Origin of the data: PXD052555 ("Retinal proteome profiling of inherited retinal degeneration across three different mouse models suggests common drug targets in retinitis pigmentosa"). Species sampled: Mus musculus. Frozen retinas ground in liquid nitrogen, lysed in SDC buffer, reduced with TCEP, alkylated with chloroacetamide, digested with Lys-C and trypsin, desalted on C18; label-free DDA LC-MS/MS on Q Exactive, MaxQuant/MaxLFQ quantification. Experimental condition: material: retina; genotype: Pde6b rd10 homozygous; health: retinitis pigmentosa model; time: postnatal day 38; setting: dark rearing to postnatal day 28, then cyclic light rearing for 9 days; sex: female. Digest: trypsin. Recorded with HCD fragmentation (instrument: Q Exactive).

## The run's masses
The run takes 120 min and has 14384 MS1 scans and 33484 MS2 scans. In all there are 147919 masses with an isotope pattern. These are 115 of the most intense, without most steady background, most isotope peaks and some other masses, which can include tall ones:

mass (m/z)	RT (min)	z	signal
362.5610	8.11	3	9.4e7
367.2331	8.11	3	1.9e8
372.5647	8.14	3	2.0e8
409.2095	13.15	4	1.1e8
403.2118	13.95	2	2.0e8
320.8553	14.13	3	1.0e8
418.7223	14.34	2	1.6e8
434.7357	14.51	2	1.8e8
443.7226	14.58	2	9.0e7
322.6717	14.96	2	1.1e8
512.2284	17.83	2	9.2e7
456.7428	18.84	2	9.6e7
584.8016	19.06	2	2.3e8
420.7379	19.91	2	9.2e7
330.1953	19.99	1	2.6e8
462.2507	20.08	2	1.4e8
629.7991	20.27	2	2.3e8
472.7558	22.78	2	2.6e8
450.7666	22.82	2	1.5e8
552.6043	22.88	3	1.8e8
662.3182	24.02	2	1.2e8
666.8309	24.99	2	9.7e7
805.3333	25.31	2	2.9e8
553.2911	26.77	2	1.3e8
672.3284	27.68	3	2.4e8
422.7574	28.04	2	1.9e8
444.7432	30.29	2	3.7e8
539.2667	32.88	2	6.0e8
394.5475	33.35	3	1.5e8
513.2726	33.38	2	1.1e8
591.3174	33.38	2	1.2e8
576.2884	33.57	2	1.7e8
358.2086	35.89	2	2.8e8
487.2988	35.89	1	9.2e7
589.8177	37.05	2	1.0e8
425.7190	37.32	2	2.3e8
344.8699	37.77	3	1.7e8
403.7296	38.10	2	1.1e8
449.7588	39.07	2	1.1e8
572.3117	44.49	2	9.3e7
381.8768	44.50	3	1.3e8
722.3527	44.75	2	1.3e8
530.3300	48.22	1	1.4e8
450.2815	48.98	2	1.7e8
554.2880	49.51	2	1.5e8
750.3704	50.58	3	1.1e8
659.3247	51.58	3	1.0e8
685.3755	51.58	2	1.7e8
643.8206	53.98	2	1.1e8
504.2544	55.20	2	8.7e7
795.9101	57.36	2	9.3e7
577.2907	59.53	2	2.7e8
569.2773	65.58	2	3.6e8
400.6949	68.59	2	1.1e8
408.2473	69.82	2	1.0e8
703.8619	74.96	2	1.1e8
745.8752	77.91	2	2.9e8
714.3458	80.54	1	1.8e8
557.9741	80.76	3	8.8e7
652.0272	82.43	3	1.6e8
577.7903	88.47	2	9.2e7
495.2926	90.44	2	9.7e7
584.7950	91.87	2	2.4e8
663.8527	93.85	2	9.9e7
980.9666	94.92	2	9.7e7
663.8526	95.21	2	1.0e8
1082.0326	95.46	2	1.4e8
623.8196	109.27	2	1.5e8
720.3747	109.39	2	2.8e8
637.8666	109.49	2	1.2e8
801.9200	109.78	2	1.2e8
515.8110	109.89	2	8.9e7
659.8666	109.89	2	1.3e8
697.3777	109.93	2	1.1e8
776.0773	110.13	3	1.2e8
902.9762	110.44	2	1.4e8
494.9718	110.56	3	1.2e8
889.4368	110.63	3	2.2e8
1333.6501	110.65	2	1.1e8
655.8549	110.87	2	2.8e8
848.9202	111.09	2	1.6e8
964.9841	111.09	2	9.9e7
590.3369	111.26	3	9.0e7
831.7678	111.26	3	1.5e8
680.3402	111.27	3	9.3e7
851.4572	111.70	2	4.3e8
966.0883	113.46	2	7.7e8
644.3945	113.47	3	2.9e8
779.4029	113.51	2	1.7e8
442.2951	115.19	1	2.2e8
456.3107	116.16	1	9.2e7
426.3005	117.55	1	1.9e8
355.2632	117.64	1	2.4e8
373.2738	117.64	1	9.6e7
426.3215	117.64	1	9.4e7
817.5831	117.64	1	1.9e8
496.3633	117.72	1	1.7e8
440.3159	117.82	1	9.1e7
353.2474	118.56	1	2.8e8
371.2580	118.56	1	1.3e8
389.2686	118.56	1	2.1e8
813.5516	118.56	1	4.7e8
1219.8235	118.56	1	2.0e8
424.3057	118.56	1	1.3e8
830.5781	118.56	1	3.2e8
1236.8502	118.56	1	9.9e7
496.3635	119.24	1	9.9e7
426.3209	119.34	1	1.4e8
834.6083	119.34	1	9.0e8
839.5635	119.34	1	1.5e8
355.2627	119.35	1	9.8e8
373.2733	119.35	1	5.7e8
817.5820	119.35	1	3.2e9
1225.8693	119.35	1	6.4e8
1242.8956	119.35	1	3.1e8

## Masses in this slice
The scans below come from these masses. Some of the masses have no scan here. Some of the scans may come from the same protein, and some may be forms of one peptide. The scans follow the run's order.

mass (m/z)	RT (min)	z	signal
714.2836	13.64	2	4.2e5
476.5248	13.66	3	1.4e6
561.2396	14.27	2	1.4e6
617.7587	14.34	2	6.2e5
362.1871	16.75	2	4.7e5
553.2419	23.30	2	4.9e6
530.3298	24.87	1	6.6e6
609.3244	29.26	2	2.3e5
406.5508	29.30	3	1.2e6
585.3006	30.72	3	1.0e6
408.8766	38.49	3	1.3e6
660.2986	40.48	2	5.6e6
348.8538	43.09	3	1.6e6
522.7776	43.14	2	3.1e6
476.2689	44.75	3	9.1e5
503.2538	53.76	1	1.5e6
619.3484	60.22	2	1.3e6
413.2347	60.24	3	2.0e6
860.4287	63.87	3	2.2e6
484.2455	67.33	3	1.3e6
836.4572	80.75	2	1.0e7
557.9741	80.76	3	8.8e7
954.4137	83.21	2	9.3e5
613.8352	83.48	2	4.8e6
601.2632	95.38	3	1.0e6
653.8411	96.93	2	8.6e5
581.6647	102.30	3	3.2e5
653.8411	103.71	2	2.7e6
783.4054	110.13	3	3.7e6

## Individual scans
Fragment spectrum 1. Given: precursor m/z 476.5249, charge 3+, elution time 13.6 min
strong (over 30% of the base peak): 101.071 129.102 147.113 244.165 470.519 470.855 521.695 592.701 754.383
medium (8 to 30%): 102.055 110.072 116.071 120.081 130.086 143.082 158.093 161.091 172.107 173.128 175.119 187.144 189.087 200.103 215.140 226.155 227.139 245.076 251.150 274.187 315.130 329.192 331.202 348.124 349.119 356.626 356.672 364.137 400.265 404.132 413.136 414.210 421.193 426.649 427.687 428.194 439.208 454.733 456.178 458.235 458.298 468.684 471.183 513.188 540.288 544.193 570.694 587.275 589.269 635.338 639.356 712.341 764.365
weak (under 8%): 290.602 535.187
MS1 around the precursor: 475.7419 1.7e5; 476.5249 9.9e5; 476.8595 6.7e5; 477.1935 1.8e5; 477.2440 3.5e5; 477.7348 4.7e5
Best match: RTAEEEDEADPK, carrying a calcium ion in place of two protons (+37.947 Da) at an undetermined site (confidence 90%)
Fragment matches: 244.17 (y2) | 129.10 (y1-H2O) | 147.11 (y1) | 470.86 (prec-NH3 3+) | 470.52 (prec-H2O 3+) | 592.70 (b10 2+) | 226.16 (y2-H2O) | 458.24 (b4) | 130.09 (y1-NH3) | 102.06 (imm E) | 587.28 (b5) | 356.63 (y6 2+) | 227.14 (y2-NH3) | 329.19 (b3) | 290.60 (y5-NH3 2+) | 535.19 (b9 2+)

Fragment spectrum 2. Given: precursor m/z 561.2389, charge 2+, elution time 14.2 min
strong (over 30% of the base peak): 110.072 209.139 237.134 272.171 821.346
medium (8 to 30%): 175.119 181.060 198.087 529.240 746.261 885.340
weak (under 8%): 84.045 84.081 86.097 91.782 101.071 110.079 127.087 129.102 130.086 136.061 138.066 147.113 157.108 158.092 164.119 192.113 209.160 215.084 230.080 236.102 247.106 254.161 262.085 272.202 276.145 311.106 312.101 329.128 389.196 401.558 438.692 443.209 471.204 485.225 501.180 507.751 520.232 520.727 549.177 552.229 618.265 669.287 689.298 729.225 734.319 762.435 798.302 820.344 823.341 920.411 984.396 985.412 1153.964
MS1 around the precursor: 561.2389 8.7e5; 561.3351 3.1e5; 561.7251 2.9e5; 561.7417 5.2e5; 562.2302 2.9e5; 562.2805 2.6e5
Best match: HVSSEEM(+15.99)MR (confidence 55%); alternatively HVSSEEMM(+15.99)R (confidence 40%)
Positional isomers that this scan does not fully resolve.
Fragment matches (best match): 209.14 (a2) | 110.07 (imm H) | 237.13 (b2) | 821.35 (y7-CH4SO) | 529.24 (prec-CH4SO 2+) | 885.34 (y7) | 175.12 (y1) | 920.41 (y8-CH4SO) | 669.29 (b6) | 798.30 (y6) | 984.40 (y8) | 552.23 (prec-H2O 2+) | 84.05 (imm E-H2O) | 389.20 (y3-CH4SO) | 158.09 (y1-NH3) | 157.11 (y1-H2O)

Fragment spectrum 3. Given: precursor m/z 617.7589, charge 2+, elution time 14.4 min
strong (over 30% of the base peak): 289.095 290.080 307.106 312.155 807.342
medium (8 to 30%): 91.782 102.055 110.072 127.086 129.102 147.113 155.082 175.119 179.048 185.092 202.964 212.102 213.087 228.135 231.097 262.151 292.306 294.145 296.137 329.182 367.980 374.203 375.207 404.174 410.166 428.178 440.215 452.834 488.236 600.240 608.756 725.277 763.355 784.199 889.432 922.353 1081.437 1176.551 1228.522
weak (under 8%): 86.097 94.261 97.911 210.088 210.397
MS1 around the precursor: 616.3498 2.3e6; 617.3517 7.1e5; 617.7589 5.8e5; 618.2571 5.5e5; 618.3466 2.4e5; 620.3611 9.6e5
Best match: GPGTDPC(+57.02)GSSSGR (confidence 80%); alternatively something else (confidence 20%)
Fragment matches: 807.34 (y8) | 155.08 (b2) | 127.09 (a2) | 428.18 (b5) | 404.17 (y8 2+) | 410.17 (b5-H2O) | 608.76 (prec-H2O 2+) | 212.10 (b3) | 175.12 (y1)

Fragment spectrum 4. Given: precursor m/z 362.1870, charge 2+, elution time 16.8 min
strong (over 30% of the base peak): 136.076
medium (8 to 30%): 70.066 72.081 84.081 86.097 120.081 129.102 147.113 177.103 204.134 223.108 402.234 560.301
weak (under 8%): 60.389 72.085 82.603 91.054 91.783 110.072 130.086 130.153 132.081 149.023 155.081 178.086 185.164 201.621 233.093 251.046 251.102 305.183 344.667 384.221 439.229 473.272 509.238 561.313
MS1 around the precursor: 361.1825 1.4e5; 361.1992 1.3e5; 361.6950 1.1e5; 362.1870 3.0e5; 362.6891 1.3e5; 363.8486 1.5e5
Best match: YSAPTGK (confidence 99%)
Fragment matches: 136.08 (imm Y) | 402.23 (y4) | 223.11 (a2) | 129.10 (y1-H2O) | 70.07 (imm P) | 84.08 (imm K-NH3) | 560.30 (y6) | 147.11 (y1) | 204.13 (y2) | 473.27 (y5) | 384.22 (y4-H2O) | 233.09 (b2-H2O) | 251.10 (b2) | 130.09 (y1-NH3) | 305.18 (y3) | 201.62 (y4 2+)

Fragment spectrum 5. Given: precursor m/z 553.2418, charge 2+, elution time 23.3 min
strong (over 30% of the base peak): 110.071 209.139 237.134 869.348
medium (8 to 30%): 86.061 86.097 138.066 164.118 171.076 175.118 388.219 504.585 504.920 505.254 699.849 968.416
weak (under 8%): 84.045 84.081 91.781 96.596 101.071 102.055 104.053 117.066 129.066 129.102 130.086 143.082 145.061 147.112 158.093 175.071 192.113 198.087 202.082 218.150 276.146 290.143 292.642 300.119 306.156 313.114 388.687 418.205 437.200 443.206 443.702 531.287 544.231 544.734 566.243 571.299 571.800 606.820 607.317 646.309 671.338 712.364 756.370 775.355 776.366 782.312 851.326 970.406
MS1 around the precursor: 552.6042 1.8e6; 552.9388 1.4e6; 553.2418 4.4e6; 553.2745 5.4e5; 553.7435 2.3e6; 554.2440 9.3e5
Best match: HVSSEEMMR (confidence 99%)
Fragment matches: 209.14 (a2) | 110.07 (imm H) | 869.35 (y7) | 237.13 (b2) | 968.42 (y8) | 175.12 (y1) | 782.31 (y6) | 566.24 (y4) | 437.20 (y3) | 104.05 (imm M) | 306.16 (y2) | 544.73 (prec-H2O 2+ isotope) | 102.06 (imm E) | 84.05 (imm E-H2O) | 158.09 (y1-NH3) | 544.23 (prec-H2O 2+) | 175.07 (int. SS)

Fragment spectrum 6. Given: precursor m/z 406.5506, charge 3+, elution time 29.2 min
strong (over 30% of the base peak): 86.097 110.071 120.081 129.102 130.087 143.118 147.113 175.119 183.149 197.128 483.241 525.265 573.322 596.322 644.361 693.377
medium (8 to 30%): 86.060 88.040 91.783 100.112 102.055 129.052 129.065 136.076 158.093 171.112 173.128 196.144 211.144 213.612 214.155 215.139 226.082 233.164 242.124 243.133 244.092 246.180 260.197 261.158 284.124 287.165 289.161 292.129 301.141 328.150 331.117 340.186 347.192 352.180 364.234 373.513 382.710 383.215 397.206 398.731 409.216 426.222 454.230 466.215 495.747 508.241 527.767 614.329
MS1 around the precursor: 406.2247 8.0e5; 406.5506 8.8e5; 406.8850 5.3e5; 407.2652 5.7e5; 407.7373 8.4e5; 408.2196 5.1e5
Best match: PLENAPIGHNR (confidence 99%)
Fragment matches: 86.10 (imm L/I) | 483.24 (y4) | 183.15 (a2) | 693.38 (y6) | 525.27 (b5) | 596.32 (y5) | 110.07 (imm H) | 175.12 (y1) | 347.19 (y6 2+) | 211.14 (b2) | 102.06 (imm E) | 340.19 (b3) | 242.12 (y4 2+) | 289.16 (y2) | 454.23 (b4) | 426.22 (y3) | 158.09 (y1-NH3) | 382.71 (y7 2+) | 213.61 (y3 2+) | 466.22 (y4-NH3) | 508.24 (b5-NH3)

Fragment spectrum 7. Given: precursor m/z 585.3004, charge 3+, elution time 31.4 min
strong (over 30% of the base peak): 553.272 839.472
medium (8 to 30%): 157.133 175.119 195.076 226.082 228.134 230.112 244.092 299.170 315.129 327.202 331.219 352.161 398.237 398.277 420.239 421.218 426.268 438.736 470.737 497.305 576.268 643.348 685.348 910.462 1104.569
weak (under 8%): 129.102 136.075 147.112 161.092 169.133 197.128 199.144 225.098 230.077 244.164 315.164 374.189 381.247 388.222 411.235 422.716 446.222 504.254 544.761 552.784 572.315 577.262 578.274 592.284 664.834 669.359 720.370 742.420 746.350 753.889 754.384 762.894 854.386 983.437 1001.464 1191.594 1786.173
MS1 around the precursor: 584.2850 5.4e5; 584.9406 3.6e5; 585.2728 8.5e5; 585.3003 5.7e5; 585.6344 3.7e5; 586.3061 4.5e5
Best match: TQPVHSPPPQGEPSAPK (confidence 99%)
Fragment matches: 1104.57 (y11) | 230.11 (b2) | 910.46 (y9) | 299.17 (a3) | 685.35 (y7) | 244.16 (y2) | 762.89 (y15 2+) | 129.10 (y1-H2O) | 754.38 (y15-NH3 2+) | 374.19 (b7 2+) | 753.89 (y15-H2O 2+) | 422.72 (b8 2+) | 664.83 (y13 2+) | 552.78 (y11 2+) | 1191.59 (y12) | 147.11 (y1) | 504.25 (y10 2+)

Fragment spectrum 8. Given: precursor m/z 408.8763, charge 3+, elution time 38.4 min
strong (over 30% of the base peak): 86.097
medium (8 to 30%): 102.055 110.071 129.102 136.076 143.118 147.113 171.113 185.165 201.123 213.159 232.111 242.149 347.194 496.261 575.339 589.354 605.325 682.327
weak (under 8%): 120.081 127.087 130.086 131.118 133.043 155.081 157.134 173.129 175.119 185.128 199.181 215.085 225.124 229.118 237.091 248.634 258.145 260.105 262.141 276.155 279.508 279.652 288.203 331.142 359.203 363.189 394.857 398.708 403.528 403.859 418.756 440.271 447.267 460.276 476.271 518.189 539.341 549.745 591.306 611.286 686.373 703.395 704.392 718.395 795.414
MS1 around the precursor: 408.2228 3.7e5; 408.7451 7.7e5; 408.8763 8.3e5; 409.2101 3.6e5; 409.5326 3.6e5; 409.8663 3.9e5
Best match: C(+57.02)VAVIADSRPH (confidence 75%); alternatively something else (confidence 25%)
Fragment matches: 86.10 (imm L/I) | 232.11 (a2) | 110.07 (imm H) | 682.33 (y6) | 496.26 (y4) | 611.29 (y5) | 248.63 (y4 2+) | 331.14 (b3) | 795.41 (y7) | 133.04 (a1) | 260.11 (b2)

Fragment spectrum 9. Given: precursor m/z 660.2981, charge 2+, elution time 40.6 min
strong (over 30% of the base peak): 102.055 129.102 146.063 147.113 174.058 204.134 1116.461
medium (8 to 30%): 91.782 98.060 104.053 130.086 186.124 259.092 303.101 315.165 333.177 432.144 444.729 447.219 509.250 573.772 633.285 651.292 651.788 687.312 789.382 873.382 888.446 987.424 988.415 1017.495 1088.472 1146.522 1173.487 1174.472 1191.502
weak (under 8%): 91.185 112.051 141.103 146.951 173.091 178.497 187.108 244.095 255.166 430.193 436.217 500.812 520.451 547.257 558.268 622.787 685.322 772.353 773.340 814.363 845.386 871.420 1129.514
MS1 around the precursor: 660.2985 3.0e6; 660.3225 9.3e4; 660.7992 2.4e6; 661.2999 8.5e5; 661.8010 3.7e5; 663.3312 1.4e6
Best match: (+42.01)-MEEVRGENEGK (confidence 99%)
Fragment matches: 204.13 (y2) | 129.10 (y1-H2O) | 1116.46 (b9) | 147.11 (y1) | 146.06 (a1) | 174.06 (b1) | 102.06 (imm E) | 130.09 (y1-NH3) | 1173.49 (b10) | 873.38 (b7) | 444.73 (y8 2+) | 315.17 (y3-H2O) | 651.79 (prec-NH3 2+) | 573.77 (y10 2+) | 651.29 (prec-H2O 2+) | 186.12 (y2-H2O) | 509.25 (y9 2+) | 987.42 (b8) | 447.22 (y4) | 303.10 (b2) | 432.14 (b3) | 1088.47 (a9) | 104.05 (imm M) | 259.09 (int. EE) | 333.18 (y3) | 633.29 (y6) | 1017.50 (y9) | 687.31 (b5) | 888.45 (y8) | 789.38 (y7) | 187.11 (y2-NH3) | 1129.51 (y10-NH3) | 772.35 (y7-NH3) | 244.10 (int. EN) | 845.39 (a7) | 436.22 (y8-NH3 2+) | 430.19 (y4-NH3) | 871.42 (y8-NH3)

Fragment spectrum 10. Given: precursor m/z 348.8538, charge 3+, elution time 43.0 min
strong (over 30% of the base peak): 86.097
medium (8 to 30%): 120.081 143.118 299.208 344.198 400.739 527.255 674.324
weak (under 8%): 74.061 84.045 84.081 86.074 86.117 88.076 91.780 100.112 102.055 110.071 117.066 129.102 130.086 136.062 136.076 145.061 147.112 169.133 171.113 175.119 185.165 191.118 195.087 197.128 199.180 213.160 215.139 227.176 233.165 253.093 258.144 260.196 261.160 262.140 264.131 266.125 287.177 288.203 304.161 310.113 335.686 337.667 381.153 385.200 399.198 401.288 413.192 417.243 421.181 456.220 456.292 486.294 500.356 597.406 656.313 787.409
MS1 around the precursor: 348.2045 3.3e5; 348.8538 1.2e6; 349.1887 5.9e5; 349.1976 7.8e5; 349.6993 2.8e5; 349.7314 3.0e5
Best match: SGIIFAGHDK (confidence 99%)
Fragment matches: 86.10 (imm L/I) | 120.08 (imm F) | 674.32 (y6) | 527.26 (y5) | 143.12 (int. GI-CO) | 233.17 (int. IF-CO) | 199.18 (int. II-CO) | 145.06 (b2) | 117.07 (a2) | 110.07 (imm H) | 456.22 (y4) | 84.08 (imm K-NH3) | 171.11 (int. GI) | 258.14 (b3) | 337.67 (y6 2+) | 129.10 (y1-H2O) | 147.11 (y1) | 310.11 (int. GHD) | 195.09 (int. GH) | 130.09 (y1-NH3) | 262.14 (y2) | 381.15 (int. AGHD) | 253.09 (int. HD) | 399.20 (y3) | 74.06 (y1 2+) | 787.41 (y7) | 261.16 (int. IF) | 385.20 (y7-H2O 2+) | 266.13 (int. AGH) | 264.13 (y5 2+) | 656.31 (y6-H2O) | 227.18 (int. II) | 413.19 (int. FAGH)

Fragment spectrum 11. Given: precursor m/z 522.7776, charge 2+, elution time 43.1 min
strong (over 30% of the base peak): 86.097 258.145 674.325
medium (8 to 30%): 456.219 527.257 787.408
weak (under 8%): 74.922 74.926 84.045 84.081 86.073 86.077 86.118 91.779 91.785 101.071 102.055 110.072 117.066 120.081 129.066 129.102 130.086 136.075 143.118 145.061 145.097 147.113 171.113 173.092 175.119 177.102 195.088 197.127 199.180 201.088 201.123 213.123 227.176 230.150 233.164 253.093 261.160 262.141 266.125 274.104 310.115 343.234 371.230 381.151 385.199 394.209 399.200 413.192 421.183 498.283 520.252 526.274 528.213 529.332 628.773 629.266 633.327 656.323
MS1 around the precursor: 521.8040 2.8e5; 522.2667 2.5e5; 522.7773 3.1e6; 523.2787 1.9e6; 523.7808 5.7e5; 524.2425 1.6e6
Same neutral mass as scan 10, in a different charge state and at about the same time. Shared peaks include scan 10's b3, y1, y2, y3, y4, y5, y6 and y7.
Best match: SGIIFAGHDK (confidence 99%)
Fragment matches: 86.10 (imm L/I) | 674.33 (y6) | 258.15 (b3) | 787.41 (y7) | 527.26 (y5) | 456.22 (y4) | 199.18 (int. II-CO) | 110.07 (imm H) | 230.15 (a3) | 84.08 (imm K-NH3) | 145.06 (b2) | 399.20 (y3) | 233.16 (int. IF-CO) | 120.08 (imm F) | 147.11 (y1) | 129.10 (y1-H2O) | 394.21 (y7 2+) | 253.09 (int. HD) | 385.20 (y7-H2O 2+) | 261.16 (int. IF) | 262.14 (y2) | 143.12 (int. GI-CO) | 343.23 (a4) | 371.23 (b4) | 381.15 (int. AGHD) | 413.19 (int. FAGH) | 117.07 (a2) | 227.18 (int. II) | 195.09 (int. GH) | 130.09 (y1-NH3) | 171.11 (int. GI) | 310.12 (int. GHD) | 101.07 (int. AG-CO) | 129.07 (int. AG) | 266.13 (int. AGH)

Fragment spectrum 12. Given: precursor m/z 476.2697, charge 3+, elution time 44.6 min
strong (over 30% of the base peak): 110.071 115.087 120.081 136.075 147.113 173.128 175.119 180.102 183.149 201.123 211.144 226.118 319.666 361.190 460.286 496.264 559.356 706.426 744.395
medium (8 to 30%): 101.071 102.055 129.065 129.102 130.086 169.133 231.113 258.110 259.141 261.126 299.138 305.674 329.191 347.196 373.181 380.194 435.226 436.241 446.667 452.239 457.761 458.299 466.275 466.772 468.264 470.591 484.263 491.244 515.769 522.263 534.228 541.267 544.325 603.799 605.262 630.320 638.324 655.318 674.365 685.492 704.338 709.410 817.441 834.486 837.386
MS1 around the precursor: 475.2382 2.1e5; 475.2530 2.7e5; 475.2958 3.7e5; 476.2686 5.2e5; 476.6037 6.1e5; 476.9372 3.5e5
Best match: RTTHPQFVIATR (confidence 99%)
Fragment matches: 496.26 (b4) | 706.43 (y6) | 175.12 (y1) | 120.08 (imm F) | 110.07 (imm H) | 361.19 (b6 2+) | 460.29 (y4) | 559.36 (y5) | 101.07 (imm Q) | 457.76 (y8-NH3 2+) | 329.19 (y3-H2O) | 834.49 (y7) | 704.34 (b6-NH3) | 466.77 (y8 2+ isotope) | 466.28 (y8 2+) | 259.14 (y2-NH3) | 484.26 (b8 2+) | 470.59 (prec-NH3 3+)

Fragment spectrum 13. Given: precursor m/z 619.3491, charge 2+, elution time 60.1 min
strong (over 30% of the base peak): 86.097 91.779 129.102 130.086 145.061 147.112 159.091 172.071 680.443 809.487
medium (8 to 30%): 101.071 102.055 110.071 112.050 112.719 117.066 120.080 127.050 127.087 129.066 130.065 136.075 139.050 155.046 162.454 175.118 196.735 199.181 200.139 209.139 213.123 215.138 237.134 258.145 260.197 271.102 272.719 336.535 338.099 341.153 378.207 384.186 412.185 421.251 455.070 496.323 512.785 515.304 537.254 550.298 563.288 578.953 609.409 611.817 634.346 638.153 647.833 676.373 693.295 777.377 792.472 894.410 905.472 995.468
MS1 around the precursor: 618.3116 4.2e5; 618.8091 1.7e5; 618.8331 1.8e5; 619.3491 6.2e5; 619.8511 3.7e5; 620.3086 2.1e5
Best match: GSGNLEAIHVIK (confidence 99%)
Fragment matches: 86.10 (imm L/I) | 147.11 (y1) | 809.49 (y7) | 129.10 (y1-H2O) | 130.09 (y1-NH3) | 145.06 (b2) | 680.44 (y6) | 110.07 (imm H) | 496.32 (y4) | 260.20 (y2) | 102.06 (imm E) | 609.41 (y5) | 117.07 (a2) | 412.19 (b5-NH3) | 127.05 (b2-H2O)

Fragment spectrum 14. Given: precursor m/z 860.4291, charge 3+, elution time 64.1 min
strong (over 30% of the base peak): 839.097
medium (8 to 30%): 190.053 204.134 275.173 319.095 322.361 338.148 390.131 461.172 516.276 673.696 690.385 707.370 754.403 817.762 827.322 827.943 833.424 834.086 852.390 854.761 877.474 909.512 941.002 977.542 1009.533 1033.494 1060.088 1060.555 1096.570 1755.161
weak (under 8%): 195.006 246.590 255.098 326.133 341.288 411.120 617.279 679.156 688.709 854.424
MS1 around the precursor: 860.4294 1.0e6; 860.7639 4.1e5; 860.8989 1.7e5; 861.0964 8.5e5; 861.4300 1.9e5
Best match: (+42.01)-M(+15.99)EAATHQVGM(+15.99)AGPRPVVLSGPSGAGK (confidence 90%)
Fragment matches: 839.10 (prec-CH4SO 3+) | 1009.53 (y21 2+) | 854.76 (prec-NH3 3+) | 390.13 (b3) | 941.00 (y20 2+) | 204.13 (y2) | 190.05 (b1) | 754.40 (y24 3+) | 516.28 (y6) | 461.17 (b4) | 319.10 (b2) | 275.17 (y3) | 854.42 (prec-H2O 3+) | 255.10 (b2-CH4SO) | 326.13 (b3-CH4SO)

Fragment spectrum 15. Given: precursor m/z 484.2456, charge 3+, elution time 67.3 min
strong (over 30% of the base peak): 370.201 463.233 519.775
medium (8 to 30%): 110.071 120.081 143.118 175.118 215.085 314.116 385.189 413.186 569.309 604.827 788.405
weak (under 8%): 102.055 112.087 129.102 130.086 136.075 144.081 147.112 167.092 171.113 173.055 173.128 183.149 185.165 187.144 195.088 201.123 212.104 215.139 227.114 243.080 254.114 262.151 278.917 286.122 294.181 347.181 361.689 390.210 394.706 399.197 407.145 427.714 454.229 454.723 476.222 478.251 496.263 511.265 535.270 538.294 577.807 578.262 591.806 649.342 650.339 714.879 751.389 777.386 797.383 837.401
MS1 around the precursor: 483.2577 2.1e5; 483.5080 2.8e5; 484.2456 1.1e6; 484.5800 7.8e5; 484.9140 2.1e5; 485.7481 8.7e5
Best match: C(+39.99)VAVIADSRPHSR (confidence 75%); alternatively something else (confidence 25%)
Fragment matches: 519.78 (y9 2+) | 370.20 (y6 2+) | 463.23 (y8 2+) | 143.12 (int. VA-CO) | 314.12 (b3) | 110.07 (imm H) | 604.83 (y11 2+) | 569.31 (y10 2+) | 215.09 (a2) | 175.12 (y1) | 385.19 (a4) | 413.19 (b4) | 496.26 (y4) | 427.71 (y7 2+) | 171.11 (int. VA) | 361.69 (y6-NH3 2+) | 511.27 (y9-NH3 2+) | 454.72 (y8-NH3 2+) | 478.25 (y4-H2O) | 112.09 (imm R-NH3) | 837.40 (y7-NH3) | 243.08 (b2) | 454.23 (y8-H2O 2+) | 262.15 (y2) | 286.12 (a3)

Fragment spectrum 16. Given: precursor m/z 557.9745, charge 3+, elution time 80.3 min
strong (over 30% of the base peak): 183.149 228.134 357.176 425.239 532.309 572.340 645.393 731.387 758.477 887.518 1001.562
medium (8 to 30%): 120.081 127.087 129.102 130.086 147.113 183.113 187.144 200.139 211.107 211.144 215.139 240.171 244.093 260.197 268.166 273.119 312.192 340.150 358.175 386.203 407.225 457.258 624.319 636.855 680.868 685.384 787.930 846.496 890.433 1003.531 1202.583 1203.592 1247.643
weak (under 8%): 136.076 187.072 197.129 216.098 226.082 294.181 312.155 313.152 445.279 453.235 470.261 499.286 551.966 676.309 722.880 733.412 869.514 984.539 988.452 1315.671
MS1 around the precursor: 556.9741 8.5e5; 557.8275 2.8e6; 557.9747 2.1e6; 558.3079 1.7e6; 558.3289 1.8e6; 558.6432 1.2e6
Best match: PITIFQERDPTNIK (confidence 99%)
Fragment matches: 183.15 (a2) | 731.39 (y12 2+) | 572.34 (b5) | 147.11 (y1) | 211.14 (b2) | 129.10 (y1-H2O) | 624.32 (y10 2+) | 787.93 (y13 2+) | 130.09 (y1-NH3) | 312.19 (b3) | 260.20 (y2) | 120.08 (imm F) | 1247.64 (y10) | 680.87 (y11 2+) | 313.15 (int. PTN) | 551.97 (prec-H2O 3+) | 294.18 (b3-H2O) | 722.88 (y12-NH3 2+)

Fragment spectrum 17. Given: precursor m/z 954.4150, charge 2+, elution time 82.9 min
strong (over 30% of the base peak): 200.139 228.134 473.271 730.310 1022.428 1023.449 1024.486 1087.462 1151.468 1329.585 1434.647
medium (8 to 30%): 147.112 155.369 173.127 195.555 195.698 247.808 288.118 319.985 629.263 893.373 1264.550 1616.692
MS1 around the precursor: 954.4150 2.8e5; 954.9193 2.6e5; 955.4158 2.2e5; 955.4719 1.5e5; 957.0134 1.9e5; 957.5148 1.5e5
Best match: NISEAELEEYTSTM(+15.99)M(+15.99)K (confidence 99%)
Fragment matches: 200.14 (a2) | 1151.47 (y9) | 1087.46 (y9-CH4SO) | 228.13 (b2) | 730.31 (y6) | 1022.43 (y8) | 1329.59 (y11-CH4SO) | 1264.55 (y10) | 288.12 (int. SEA) | 893.37 (y7) | 629.26 (y5) | 1616.69 (y14-CH4SO) | 147.11 (y1)

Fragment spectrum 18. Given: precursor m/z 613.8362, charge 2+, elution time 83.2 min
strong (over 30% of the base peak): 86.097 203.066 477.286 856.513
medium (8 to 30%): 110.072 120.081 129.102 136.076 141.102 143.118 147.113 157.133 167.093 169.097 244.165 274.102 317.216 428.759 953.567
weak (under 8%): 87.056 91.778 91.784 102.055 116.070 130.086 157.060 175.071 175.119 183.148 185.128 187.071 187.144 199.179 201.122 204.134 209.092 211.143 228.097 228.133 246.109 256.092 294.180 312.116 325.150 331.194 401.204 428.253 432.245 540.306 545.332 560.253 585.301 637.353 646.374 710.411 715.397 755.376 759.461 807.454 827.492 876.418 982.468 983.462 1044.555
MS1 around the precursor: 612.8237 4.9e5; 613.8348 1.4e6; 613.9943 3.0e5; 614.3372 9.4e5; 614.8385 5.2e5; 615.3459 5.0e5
Best match: SDAPPLTLDGIK (confidence 99%)
Fragment matches: 477.29 (y9 2+) | 86.10 (imm L/I) | 856.51 (y8) | 203.07 (b2) | 147.11 (y1) | 129.10 (y1-H2O) | 428.76 (y8 2+) | 953.57 (y9) | 141.10 (int. AP-CO) | 169.10 (int. AP) | 274.10 (b3) | 317.22 (y3) | 637.35 (int. PPLTLD) | 130.09 (y1-NH3) | 646.37 (y6) | 175.07 (a2) | 759.46 (y7) | 183.15 (int. PL-CO) | 211.14 (int. PL) | 432.25 (y4) | 187.07 (int. DA) | 545.33 (y5) | 256.09 (b3-H2O) | 246.11 (a3) | 540.31 (int. PLTLD)

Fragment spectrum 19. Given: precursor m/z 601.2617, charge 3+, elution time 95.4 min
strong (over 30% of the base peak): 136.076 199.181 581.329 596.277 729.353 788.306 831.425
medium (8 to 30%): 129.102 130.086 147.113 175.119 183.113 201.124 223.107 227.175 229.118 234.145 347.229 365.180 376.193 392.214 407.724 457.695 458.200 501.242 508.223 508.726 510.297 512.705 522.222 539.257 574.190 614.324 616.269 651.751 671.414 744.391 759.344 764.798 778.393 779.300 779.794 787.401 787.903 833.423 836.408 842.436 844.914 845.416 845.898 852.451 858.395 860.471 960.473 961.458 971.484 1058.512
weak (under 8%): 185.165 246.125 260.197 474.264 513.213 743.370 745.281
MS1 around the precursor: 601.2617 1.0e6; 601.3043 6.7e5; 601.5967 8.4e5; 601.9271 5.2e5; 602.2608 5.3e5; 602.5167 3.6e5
Best match: LISWYDNEYGYSNR, carrying a sodium ion in place of a proton (+21.982 Da) at an undetermined site (confidence 90%)
Fragment matches: 788.31 (y12 2+) | 136.08 (imm Y) | 596.28 (y5) | 199.18 (a2) | 376.19 (y3) | 759.34 (y6) | 227.18 (b2) | 539.26 (y4) | 175.12 (y1) | 651.75 (y10 2+) | 779.79 (y12-NH3 2+) | 779.30 (y12-H2O 2+) | 512.71 (y8 2+)

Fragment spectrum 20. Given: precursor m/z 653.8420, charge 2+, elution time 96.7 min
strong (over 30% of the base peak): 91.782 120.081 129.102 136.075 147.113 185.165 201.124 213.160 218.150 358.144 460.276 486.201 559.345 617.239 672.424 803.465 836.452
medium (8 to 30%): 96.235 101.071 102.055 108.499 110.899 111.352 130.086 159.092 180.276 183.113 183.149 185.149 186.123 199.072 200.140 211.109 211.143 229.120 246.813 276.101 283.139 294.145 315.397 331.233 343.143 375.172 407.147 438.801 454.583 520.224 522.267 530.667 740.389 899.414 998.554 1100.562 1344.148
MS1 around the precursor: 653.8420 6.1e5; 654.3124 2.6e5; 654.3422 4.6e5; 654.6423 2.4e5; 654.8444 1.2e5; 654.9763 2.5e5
Best match: EVM(+15.99)QMLVELAK (confidence 99%)
Fragment matches: 129.10 (y1-H2O) | 358.14 (b3-H2O) | 147.11 (y1) | 672.42 (y6) | 201.12 (a2) | 617.24 (b5-H2O) | 486.20 (b4-H2O) | 460.28 (y4) | 803.47 (y7) | 218.15 (y2) | 559.35 (y5) | 130.09 (y1-NH3) | 375.17 (int. VM(+15.99)Q) | 331.23 (y3) | 520.22 (int. M(+15.99)QML) | 200.14 (y2-H2O) | 229.12 (b2) | 101.07 (imm Q) | 102.06 (a1) | 211.11 (b2-H2O)

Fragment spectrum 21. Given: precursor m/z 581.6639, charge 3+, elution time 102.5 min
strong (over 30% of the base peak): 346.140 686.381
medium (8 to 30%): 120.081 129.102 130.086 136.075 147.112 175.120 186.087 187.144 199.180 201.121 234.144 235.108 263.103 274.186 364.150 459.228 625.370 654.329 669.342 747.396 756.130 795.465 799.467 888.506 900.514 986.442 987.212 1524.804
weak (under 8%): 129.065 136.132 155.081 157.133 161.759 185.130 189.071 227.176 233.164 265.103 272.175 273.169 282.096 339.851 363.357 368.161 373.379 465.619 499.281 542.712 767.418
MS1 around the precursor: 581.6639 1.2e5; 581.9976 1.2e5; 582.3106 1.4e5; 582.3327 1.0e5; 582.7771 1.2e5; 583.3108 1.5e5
Best match: unknown

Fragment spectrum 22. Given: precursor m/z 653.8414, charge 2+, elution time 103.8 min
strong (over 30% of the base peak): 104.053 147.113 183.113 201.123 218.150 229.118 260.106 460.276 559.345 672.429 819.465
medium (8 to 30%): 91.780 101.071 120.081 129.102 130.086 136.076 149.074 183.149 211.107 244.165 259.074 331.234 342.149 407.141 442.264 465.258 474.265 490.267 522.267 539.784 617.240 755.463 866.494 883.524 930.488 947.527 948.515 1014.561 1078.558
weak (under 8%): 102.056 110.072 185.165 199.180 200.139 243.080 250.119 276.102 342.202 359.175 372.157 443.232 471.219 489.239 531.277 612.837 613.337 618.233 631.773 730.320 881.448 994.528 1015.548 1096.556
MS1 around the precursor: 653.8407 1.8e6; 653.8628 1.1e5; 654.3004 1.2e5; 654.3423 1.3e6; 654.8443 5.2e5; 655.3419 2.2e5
The same precursor as scan 20, but 7 min later. A modification may sit on another residue here, which would move the fragments between the two sites. Recurring here: scan 20's b2, y1, y2, y3, y4, y5 and y6.
Best match: EVMQM(+15.99)LVELAK (confidence 99%)
Fragment matches: 201.12 (a2) | 104.05 (imm M) | 229.12 (b2) | 819.47 (y7) | 460.28 (y4) | 218.15 (y2) | 147.11 (y1) | 260.11 (int. MQ) | 559.35 (y5) | 672.43 (y6) | 539.78 (y9 2+) | 331.23 (y3) | 465.26 (y8-H2O 2+) | 129.10 (y1-H2O) | 617.24 (b5-H2O) | 1078.56 (y9) | 755.46 (y7-CH4SO) | 947.53 (y8) | 130.09 (y1-NH3) | 930.49 (y8-NH3) | 211.11 (b2-H2O) | 1014.56 (y9-CH4SO) | 474.27 (y8 2+) | 101.07 (imm Q) | 442.26 (y4-H2O) | 407.14 (int. MQM(+15.99)) | 883.52 (y8-CH4SO) | 342.15 (b3-H2O) | 730.32 (b6-H2O) | 102.06 (a1) | 276.10 (int. QM(+15.99)) | 359.18 (int. VMQ) | 200.14 (y2-H2O) | 489.24 (int. M(+15.99)LVE) | 531.28 (y9-NH3 2+) | 342.20 (int. LVE)

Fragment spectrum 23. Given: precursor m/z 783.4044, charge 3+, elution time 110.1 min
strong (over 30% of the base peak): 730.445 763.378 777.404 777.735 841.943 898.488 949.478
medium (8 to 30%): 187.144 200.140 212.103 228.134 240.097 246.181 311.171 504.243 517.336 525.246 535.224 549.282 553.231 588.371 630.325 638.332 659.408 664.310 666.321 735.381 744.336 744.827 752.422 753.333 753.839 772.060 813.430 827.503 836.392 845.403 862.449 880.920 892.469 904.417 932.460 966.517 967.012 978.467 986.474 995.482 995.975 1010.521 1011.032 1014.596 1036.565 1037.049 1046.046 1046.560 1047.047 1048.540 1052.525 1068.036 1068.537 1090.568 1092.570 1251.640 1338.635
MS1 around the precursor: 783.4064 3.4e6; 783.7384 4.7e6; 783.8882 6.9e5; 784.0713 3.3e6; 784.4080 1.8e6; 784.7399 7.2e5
Best match: no reliable match

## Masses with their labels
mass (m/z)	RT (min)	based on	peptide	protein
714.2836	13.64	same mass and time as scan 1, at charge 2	RTAEEEDEADPK + a calcium ion in place of two protons (+37.947 Da) (site open)	Ptms
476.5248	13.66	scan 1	RTAEEEDEADPK with a calcium ion in place of two protons (+37.947 Da); the site is not settled	Ptms
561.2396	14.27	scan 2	HVSSEEM(+15.99)MR (site uncertain)	Tceal3 (or a close relative)
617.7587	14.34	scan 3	GPGTDPC(+57.02)GSSSGR (uncertain)	Tyrp1, if the peptide is right
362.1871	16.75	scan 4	YSAPTGK	Tyrp1
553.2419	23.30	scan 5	HVSSEEMMR	Tceal3 (or a close relative)
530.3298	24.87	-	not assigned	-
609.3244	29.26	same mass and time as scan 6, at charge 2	PLENAPIGHNR	Tyrp1
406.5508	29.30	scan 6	PLENAPIGHNR	Tyrp1
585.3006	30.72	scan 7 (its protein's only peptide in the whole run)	TQPVHSPPPQGEPSAPK	Ncam1 (rests on one peptide)
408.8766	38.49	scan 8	C(+57.02)VAVIADSRPH (uncertain)	Tyrp1, if the peptide is right
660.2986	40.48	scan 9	(+42.01)-MEEVRGENEGK	Tceal3
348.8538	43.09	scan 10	SGIIFAGHDK	Lsamp
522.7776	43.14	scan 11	SGIIFAGHDK	Lsamp
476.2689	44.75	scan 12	RTTHPQFVIATR	Tyrp1
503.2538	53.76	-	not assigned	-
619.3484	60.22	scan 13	GSGNLEAIHVIK	Cct2
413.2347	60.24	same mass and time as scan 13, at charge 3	GSGNLEAIHVIK	Cct2
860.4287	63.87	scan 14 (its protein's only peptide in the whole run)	(+42.01)-M(+15.99)EAATHQVGM(+15.99)AGPRPVVLSGPSGAGK	Guk1 (rests on one peptide)
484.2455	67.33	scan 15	C(+39.99)VAVIADSRPHSR (uncertain)	Tyrp1, if the peptide is right
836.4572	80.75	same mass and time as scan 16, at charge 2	PITIFQERDPTNIK	Gapdh
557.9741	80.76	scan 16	PITIFQERDPTNIK	Gapdh
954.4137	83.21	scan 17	NISEAELEEYTSTM(+15.99)M(+15.99)K	Scgn
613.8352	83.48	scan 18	SDAPPLTLDGIK	Ndufab1
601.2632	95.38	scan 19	LISWYDNEYGYSNR with a sodium ion in place of a proton (+21.982 Da) (unlocalised)	Gapdh
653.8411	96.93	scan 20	EVM(+15.99)QMLVELAK	Gpi
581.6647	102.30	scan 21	not assigned	-
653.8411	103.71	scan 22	EVMQM(+15.99)LVELAK	Gpi
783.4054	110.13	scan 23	not assigned	-

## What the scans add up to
- Scans 2, 5 and 9: 2 peptides of Transcription elongation factor A protein-like 3 (Tceal3, Q8R0A5). These scans cover residues 1-11 and 132-140 of its 200 residues. 1 of the peptides could also come from a close relative.
- Scans 4, 6 and 12: 3 peptides of 5,6-dihydroxyindole-2-carboxylic acid oxidase (Tyrp1, P07147). These scans cover residues 153-164, 362-368 and 426-436 of its 537 residues. Scans 3, 8 and 15 may belong here too.
- Scans 16 and 19: 2 peptides of Glyceraldehyde-3-phosphate dehydrogenase (Gapdh, P16858). These scans cover residues 71-84 and 308-321 of its 333 residues.